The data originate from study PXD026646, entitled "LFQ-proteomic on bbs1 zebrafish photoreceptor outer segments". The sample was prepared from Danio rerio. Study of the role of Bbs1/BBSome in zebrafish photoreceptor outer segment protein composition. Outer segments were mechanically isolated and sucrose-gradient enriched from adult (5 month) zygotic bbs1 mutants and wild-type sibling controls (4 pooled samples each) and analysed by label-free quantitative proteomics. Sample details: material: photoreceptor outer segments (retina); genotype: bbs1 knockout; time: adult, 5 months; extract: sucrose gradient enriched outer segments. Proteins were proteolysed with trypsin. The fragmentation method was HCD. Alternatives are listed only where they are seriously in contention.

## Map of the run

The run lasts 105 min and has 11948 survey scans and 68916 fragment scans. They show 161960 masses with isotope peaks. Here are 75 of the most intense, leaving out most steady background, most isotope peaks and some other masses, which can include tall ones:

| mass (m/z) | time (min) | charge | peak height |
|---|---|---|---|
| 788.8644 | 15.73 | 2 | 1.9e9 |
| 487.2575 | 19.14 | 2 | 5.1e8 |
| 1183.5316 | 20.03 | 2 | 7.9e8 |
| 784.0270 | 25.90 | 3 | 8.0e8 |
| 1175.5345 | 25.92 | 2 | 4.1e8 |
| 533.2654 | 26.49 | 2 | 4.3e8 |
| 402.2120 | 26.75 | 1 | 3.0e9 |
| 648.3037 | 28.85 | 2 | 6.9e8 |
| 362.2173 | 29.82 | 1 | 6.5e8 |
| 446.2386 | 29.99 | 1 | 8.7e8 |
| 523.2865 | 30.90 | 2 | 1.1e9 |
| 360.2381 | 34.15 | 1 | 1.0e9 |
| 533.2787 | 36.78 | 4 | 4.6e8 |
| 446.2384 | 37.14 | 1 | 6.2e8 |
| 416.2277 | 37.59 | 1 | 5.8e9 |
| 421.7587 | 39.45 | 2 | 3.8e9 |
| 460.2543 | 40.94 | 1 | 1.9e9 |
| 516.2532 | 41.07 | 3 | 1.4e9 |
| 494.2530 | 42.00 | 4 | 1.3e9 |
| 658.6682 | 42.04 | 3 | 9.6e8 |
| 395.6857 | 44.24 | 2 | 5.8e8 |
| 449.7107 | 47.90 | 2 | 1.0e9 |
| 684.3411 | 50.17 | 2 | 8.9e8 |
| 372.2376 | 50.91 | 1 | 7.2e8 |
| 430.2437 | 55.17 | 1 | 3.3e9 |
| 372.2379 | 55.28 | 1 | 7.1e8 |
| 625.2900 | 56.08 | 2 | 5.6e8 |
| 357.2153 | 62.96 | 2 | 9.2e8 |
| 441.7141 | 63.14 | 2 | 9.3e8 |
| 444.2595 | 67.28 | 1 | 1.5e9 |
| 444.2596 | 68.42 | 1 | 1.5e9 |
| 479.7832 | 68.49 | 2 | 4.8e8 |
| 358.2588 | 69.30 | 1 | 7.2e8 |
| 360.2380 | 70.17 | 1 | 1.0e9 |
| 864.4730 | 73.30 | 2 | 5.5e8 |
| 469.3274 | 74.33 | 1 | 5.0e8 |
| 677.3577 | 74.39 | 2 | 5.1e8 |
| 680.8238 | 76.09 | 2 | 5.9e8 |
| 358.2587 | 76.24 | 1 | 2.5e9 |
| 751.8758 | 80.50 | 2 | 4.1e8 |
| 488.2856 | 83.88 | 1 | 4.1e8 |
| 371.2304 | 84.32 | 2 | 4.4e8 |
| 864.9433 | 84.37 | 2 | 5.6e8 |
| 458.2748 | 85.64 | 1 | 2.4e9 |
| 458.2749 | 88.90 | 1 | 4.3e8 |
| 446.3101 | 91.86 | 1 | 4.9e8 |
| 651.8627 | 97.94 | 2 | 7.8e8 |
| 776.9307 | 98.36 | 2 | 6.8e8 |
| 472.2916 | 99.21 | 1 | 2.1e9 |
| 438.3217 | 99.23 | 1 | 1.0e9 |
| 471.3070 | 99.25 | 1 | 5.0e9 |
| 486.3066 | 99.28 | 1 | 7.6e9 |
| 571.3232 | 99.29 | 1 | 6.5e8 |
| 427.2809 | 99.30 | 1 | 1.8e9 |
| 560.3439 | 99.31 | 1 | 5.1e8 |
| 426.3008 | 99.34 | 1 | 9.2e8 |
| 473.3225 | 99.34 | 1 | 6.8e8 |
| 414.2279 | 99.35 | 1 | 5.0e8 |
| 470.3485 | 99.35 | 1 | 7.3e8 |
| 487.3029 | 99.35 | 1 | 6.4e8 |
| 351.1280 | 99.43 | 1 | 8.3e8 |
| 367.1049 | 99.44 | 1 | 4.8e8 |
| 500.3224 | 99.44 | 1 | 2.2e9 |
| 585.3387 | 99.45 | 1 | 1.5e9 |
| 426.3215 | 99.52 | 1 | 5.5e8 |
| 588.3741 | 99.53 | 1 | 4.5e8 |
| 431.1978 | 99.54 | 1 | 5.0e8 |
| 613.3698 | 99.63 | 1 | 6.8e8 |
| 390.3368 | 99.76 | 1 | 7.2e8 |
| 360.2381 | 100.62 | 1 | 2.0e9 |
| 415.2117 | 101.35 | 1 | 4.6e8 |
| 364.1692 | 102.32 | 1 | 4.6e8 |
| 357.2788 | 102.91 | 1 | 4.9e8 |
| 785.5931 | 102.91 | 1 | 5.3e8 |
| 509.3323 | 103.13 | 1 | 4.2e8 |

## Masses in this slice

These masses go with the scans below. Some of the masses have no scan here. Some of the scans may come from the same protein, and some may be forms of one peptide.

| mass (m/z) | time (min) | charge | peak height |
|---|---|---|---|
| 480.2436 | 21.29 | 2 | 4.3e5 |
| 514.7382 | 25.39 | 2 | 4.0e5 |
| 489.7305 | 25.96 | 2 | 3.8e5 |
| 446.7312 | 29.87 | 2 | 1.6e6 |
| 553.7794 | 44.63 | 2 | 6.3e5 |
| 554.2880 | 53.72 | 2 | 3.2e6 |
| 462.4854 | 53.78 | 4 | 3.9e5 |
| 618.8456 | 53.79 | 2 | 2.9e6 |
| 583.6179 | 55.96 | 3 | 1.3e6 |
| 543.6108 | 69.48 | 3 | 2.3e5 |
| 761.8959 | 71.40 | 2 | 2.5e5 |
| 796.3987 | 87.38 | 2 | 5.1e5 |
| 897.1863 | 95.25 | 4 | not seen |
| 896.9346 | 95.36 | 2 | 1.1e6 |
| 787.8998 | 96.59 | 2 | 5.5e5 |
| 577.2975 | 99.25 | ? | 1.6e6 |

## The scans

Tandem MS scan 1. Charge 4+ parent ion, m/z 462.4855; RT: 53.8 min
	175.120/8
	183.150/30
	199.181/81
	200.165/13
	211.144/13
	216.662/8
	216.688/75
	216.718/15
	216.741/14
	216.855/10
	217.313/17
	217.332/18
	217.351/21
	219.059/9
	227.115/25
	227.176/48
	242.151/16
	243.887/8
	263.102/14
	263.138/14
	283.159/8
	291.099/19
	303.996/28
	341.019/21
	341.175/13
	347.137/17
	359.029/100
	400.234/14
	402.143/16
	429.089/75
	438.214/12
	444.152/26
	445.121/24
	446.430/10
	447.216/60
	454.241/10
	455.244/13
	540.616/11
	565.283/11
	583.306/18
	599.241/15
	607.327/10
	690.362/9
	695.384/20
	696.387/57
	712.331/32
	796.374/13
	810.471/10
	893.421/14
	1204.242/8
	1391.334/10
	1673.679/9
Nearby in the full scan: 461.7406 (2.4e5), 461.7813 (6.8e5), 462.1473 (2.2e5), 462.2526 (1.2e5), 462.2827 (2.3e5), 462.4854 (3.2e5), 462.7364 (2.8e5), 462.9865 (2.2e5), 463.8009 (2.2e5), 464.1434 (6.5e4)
Identified fragments: [(175.120, "y1"), (341.175, "y7(2+)"), (400.234, "y4"), (438.214, "y9-18(2+)"), (447.216, "y9(2+)"), (796.374, "y8"), (893.421, "y9")]
Rank 1: VEGHGLLTFPDGSHGAPR
Estimated confidence: 90%
Protein: MORN repeat-containing protein 4 (morn4, Q566N4)

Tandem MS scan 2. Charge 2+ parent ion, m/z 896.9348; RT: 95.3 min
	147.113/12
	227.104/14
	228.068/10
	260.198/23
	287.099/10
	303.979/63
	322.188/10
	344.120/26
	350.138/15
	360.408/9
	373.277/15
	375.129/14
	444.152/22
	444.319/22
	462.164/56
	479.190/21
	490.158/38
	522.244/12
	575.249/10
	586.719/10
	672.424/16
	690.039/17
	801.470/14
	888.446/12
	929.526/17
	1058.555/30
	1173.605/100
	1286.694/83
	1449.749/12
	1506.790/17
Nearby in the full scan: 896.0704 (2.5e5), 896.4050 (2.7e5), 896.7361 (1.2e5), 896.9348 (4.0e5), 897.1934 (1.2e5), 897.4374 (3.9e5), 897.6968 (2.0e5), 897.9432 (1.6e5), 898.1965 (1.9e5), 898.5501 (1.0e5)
Identified fragments: [(147.113, "y1"), (260.198, "y2"), (287.099, "b3"), (344.120, "b4"), (373.277, "y3"), (444.319, "y4"), (490.158, "b5-17"), (672.424, "y6"), (801.470, "y7"), (929.526, "y8"), (1058.555, "y9"), (1173.605, "y10"), (1286.694, "y11"), (1449.749, "y12"), (1506.790, "y13")]
Rank 1: DGNGYIDEQELDALLK
Estimated confidence: 99%
Protein: Calretinin (calb2a, Q6PC44)

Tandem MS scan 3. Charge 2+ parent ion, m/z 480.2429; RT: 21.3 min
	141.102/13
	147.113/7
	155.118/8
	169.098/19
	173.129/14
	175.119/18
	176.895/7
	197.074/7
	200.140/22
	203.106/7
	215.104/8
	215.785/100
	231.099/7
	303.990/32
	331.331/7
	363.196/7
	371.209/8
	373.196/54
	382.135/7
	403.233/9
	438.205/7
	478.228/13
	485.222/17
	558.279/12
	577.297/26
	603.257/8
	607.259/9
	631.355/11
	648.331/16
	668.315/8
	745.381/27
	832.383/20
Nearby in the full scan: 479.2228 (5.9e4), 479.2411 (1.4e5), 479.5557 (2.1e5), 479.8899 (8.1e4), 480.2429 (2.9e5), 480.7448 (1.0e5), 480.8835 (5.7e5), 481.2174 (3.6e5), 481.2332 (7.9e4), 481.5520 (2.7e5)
Identified fragments: [(175.119, "y1"), (215.104, "b2"), (231.099, "y4-17(2+)"), (363.196, "y3"), (373.196, "y7(2+)"), (478.228, "y4"), (577.297, "y5"), (648.331, "y6"), (745.381, "y7")]
Rank 1: VDPAVDTSR
Estimated confidence: 99%
Protein: Filamin-B isoform X1 (flnba, A0AC58GU10)

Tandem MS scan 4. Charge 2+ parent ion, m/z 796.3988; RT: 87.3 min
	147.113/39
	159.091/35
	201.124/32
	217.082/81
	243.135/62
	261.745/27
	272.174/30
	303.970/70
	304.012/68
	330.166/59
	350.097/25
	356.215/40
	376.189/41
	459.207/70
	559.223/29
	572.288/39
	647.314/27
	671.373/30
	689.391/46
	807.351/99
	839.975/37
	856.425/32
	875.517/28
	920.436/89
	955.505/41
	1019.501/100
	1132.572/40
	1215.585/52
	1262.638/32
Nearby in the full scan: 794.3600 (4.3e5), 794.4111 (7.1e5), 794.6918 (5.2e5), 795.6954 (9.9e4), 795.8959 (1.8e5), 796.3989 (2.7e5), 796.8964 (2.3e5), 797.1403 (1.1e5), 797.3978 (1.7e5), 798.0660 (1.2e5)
Identified fragments: [(217.082, "b2"), (243.135, "internal EL"), (330.166, "b3"), (356.215, "internal LEI"), (376.189, "y3"), (459.207, "b4"), (572.288, "b5"), (647.314, "y5"), (671.373, "b6"), (807.351, "y6"), (920.436, "y7"), (955.505, "y8-64"), (1019.501, "y8"), (1132.572, "y9"), (1215.585, "b10")]
Rank 1: SELEIVLC(+57.02)RDPM(+15.99)L with an M+1 precursor
Estimated confidence: 99%
Protein: Calretinin (calb2a, Q6PC44)

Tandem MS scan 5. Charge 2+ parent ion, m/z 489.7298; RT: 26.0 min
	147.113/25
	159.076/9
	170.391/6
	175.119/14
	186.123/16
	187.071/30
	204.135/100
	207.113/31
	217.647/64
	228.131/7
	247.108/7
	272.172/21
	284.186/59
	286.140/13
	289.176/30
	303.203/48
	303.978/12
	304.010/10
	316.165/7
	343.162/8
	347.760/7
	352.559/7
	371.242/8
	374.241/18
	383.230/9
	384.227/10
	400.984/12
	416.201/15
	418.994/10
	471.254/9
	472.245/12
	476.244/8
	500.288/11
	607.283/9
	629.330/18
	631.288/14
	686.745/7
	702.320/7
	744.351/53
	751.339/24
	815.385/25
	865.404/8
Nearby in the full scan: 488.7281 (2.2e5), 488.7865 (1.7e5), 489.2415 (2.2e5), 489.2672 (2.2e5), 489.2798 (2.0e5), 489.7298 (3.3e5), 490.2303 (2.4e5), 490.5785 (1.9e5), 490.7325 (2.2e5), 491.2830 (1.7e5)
Identified fragments: [(175.119, "y1"), (207.113, "a2"), (272.172, "y2"), (371.242, "y3"), (500.288, "y4"), (629.330, "y5"), (744.351, "y6"), (815.385, "y7")]
Rank 1: YADEEVPR
Estimated confidence: 99%
Protein: Filamin-B isoform X1 (flnba, A0AC58GU10)

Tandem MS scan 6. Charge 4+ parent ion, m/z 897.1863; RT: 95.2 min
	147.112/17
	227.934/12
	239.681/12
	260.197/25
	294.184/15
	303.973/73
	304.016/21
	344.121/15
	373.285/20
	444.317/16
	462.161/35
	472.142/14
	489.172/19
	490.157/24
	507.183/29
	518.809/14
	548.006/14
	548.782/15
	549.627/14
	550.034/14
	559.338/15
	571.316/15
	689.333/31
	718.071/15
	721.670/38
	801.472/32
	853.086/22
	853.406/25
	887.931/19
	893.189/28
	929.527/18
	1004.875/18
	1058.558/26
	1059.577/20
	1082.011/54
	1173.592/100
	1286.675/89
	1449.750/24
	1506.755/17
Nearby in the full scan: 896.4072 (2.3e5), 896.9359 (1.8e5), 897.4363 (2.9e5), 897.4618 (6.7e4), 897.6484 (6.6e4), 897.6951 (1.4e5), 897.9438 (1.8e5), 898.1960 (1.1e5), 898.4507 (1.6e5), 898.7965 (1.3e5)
Identified fragments: [(147.112, "y1"), (260.197, "y2"), (344.121, "internal DGNG"), (373.285, "y3"), (444.317, "y4"), (559.338, "y5"), (801.472, "y7"), (887.931, "b15-17(2+)"), (929.527, "y8"), (1058.558, "y9"), (1173.592, "y10"), (1286.675, "y11"), (1449.750, "y12"), (1506.755, "y13")]
Rank 1: LSAEQFNAIFTYYDKDGNGYIDEQELDALLK with an M+2 precursor
Estimated confidence: 85%
Protein: Calretinin (calb2a, Q6PC44)

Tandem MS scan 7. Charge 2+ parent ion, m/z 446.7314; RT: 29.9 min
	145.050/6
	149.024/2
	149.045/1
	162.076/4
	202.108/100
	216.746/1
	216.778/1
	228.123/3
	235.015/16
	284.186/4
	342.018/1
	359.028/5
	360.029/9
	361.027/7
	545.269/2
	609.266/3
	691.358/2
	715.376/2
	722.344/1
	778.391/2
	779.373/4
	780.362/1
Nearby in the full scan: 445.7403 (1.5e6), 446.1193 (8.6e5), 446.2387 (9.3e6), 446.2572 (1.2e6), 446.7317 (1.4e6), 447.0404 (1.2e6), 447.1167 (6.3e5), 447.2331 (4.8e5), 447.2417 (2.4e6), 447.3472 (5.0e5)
Identified fragments: [(545.269, "y5-64"), (609.266, "y5"), (715.376, "y7-64"), (722.344, "y6"), (779.373, "y7")]
Rank 1: LGLSEM(+15.99)AR
Estimated confidence: 90%
Protein: Calretinin (calb2a, Q6PC44)

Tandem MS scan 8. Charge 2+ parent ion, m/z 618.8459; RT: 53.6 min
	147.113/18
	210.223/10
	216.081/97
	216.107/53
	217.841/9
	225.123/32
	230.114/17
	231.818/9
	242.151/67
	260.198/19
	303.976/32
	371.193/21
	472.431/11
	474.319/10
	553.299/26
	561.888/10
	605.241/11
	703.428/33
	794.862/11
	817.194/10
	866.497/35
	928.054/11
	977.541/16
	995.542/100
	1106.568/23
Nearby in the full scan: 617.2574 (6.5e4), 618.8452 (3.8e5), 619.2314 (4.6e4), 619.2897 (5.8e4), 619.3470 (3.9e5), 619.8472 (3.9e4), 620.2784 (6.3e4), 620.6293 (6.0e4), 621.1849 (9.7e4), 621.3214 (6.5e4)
Identified fragments: [(147.113, "y1"), (225.123, "b2-17"), (230.114, "internal TQ"), (242.151, "b2"), (260.198, "y2"), (371.193, "b3"), (553.299, "y9-18(2+)"), (703.428, "y6"), (866.497, "y7"), (977.541, "y8-18"), (995.542, "y8"), (1106.568, "y9-17")]
Rank 1: LQEYTQTILK
Estimated confidence: 99%
Protein: Calretinin (calb2a, Q6PC44)

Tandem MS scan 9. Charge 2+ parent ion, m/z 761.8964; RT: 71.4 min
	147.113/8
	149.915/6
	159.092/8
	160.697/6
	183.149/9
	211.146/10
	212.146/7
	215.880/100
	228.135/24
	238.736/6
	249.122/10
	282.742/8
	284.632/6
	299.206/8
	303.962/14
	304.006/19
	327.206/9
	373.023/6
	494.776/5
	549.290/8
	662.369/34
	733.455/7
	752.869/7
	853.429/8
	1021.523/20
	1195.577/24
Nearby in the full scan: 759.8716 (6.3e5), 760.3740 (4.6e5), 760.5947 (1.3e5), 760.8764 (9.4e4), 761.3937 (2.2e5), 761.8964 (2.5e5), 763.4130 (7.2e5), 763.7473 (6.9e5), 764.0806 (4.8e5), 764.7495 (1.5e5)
Identified fragments: [(147.113, "y1"), (228.135, "b3"), (299.206, "a4"), (327.206, "b4"), (853.429, "y7"), (1021.523, "y9"), (1195.577, "y11")]
Rank 1: GGLVSSPAEFTIDTK with an M+1 precursor
Estimated confidence: 90%
Protein: Filamin-B isoform X1 (flnba, A0AC58GU10)

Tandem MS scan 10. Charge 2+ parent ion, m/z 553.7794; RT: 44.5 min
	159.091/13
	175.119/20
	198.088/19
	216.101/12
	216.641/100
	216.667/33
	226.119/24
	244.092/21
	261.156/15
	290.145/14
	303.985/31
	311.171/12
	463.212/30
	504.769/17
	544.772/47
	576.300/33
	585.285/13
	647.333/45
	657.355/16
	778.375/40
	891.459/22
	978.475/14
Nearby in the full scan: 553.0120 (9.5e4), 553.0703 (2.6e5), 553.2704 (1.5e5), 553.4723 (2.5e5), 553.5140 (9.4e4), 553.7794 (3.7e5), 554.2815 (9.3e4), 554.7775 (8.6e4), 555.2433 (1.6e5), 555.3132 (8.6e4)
Identified fragments: [(198.088, "b2-18"), (216.101, "b2"), (261.156, "y3"), (311.171, "b3-18"), (463.212, "y5"), (544.772, "prec-18(2+)"), (576.300, "y6"), (647.333, "y7"), (778.375, "y8"), (891.459, "y9"), (978.475, "y10")]
Rank 1: QSIMALSDGGK
Estimated confidence: 99%
Protein: Calretinin (calb2a, Q6PC44)

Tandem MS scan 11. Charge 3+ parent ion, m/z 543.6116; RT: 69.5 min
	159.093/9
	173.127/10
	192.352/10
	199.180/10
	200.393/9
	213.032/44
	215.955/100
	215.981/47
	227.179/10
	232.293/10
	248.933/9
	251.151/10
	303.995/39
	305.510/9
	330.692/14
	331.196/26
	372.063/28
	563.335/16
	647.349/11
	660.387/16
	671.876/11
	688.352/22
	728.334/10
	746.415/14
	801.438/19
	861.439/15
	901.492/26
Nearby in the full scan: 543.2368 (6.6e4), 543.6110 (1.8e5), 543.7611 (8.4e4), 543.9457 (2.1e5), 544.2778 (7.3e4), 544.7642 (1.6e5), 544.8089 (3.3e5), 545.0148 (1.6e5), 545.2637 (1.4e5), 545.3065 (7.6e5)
Identified fragments: [(330.692, "y5(2+)"), (563.335, "y4"), (660.387, "y5"), (728.334, "b6"), (901.492, "y8")]
Rank 1: FNDTHIPGSPFQIR
Estimated confidence: 60%
Protein: Filamin-B isoform X1 (flnba, A0AC58GU10), if the peptide is right

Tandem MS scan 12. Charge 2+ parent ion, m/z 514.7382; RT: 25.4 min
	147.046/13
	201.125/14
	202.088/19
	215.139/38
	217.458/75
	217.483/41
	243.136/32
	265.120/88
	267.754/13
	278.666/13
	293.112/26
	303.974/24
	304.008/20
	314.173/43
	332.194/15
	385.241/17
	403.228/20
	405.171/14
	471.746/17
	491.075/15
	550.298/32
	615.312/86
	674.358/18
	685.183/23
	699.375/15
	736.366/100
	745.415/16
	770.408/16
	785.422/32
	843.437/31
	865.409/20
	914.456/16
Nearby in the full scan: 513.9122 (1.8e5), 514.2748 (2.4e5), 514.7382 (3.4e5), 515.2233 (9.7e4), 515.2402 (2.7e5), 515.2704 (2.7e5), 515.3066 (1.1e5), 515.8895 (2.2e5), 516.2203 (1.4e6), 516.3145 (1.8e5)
Identified fragments: [(265.120, "a2"), (293.112, "b2"), (332.194, "y3"), (403.228, "y4"), (550.298, "y5"), (736.366, "y7"), (865.409, "y8")]
Rank 1: YEGEFAQGK
Estimated confidence: 99%
Protein: MORN repeat-containing protein 4 (morn4, Q566N4)
Likely also present: LEAVPQENK (2+), giving b2 243.136, b3 314.173, y5 615.312, y7 785.422, y8 914.456

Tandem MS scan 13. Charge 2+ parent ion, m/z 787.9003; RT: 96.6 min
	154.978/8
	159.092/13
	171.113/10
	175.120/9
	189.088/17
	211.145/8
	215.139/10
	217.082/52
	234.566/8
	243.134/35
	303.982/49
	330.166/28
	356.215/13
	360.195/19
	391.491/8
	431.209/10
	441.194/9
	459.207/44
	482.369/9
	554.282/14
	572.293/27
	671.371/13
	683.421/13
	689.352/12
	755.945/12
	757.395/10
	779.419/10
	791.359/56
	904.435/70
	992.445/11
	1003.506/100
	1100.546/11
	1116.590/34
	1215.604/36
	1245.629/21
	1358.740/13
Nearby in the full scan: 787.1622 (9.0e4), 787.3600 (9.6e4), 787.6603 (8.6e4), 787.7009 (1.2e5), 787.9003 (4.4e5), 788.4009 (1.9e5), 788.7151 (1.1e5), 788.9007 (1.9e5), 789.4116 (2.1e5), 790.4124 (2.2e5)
Identified fragments: [(189.088, "a2"), (215.139, "internal EL-28"), (217.082, "b2"), (243.134, "internal EL"), (330.166, "b3"), (356.215, "internal LEI"), (360.195, "y3"), (441.194, "b4-18"), (459.207, "b4"), (554.282, "b5-18"), (572.293, "b5"), (791.359, "y6"), (904.435, "y7"), (1003.506, "y8"), (1116.590, "y9"), (1215.604, "b10"), (1245.629, "y10")]
Rank 1: SELEIVLC(+57.02)RDPML
Estimated confidence: 99%
Protein: Calretinin (calb2a, Q6PC44)

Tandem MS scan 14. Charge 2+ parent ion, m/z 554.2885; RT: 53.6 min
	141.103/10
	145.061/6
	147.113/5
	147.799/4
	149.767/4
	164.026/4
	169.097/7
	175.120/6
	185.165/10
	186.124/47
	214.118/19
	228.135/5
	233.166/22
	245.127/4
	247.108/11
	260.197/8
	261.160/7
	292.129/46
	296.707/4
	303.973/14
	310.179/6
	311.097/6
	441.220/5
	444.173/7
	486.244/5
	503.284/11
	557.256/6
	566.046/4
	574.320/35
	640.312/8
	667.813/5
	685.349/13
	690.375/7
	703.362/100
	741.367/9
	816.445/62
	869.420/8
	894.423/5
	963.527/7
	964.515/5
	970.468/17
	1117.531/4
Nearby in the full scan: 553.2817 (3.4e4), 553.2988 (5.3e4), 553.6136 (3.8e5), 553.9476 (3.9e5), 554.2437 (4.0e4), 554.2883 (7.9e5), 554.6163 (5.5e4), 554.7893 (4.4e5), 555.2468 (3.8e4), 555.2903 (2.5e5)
Identified fragments: [(145.061, "b2"), (147.113, "y1"), (233.166, "internal FI-28"), (260.197, "y2"), (261.160, "internal FI"), (292.129, "b3"), (444.173, "internal EANE"), (503.284, "y4"), (574.320, "y5"), (685.349, "y6-18"), (703.362, "y6"), (816.445, "y7")]
Rank 1: SGFIEANELK
Estimated confidence: 99%
Protein: Calretinin (calb2a, Q6PC44)

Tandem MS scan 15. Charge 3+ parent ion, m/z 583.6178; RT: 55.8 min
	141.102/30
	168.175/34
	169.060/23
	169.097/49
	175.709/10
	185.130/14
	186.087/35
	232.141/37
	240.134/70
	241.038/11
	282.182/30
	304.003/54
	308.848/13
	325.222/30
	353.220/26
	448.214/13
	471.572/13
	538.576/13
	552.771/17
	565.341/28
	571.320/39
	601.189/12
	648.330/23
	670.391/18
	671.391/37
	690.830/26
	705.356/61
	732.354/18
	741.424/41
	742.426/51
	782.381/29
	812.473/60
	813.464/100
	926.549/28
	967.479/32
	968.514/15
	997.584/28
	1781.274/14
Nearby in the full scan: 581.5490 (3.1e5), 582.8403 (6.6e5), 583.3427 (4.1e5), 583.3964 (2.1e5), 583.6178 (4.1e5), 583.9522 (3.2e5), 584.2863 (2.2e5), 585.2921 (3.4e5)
Identified fragments: [(169.060, "b2-17"), (186.087, "b2"), (232.141, "y2"), (448.214, "y4"), (552.771, "y10(2+)"), (648.330, "y6"), (705.356, "y7"), (782.381, "y14(2+)"), (967.479, "y9")]
Rank 1: GQTC(+57.02)VVHYVGSLTDGR
Estimated confidence: 90%
Protein: peptidylprolyl isomerase (fkbp1aa, Q6PBJ8)

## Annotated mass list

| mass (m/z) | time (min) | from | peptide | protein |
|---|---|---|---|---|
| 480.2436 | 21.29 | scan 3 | VDPAVDTSR | flnba |
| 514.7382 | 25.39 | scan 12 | YEGEFAQGK | morn4 |
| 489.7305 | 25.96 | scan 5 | YADEEVPR | flnba |
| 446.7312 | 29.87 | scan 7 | LGLSEM(+15.99)AR | calb2a |
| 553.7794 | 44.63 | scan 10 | QSIMALSDGGK | calb2a |
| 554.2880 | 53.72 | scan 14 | SGFIEANELK | calb2a |
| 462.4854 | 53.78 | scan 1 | VEGHGLLTFPDGSHGAPR | morn4 |
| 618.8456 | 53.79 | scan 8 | LQEYTQTILK | calb2a |
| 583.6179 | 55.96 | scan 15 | GQTC(+57.02)VVHYVGSLTDGR | fkbp1aa |
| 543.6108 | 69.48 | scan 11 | FNDTHIPGSPFQIR (uncertain) | flnba, if the peptide is right |
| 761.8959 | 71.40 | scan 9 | GGLVSSPAEFTIDTK with an M+1 precursor | flnba |
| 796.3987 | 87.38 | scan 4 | SELEIVLC(+57.02)RDPM(+15.99)L with an M+1 precursor | calb2a |
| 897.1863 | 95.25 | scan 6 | LSAEQFNAIFTYYDKDGNGYIDEQELDALLK with an M+2 precursor | calb2a |
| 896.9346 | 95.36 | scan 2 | DGNGYIDEQELDALLK | calb2a |
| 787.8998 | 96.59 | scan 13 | SELEIVLC(+57.02)RDPML | calb2a |
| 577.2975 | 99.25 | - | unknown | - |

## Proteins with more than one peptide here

- Scans 1 and 12: 2 peptides of MORN repeat-containing protein 4 (morn4, Q566N4). These scans cover residues 62-70 and 94-111 of its 146 residues.
- Scans 2, 4, 6, 7, 8, 10, 13 and 14: 7 peptides of Calretinin (calb2a, Q6PC44). These scans cover residues 124-133, 152-161, 171-178, 195-225, 245-255 and 259-271 of its 271 residues.
- Scans 3, 5 and 9: 3 peptides of Filamin-B isoform X1 (flnba, A0AC58GU10). These scans cover residues 1050-1064, 1220-1228 and 1495-1502 of its 2592 residues. Scan 11 may belong here too.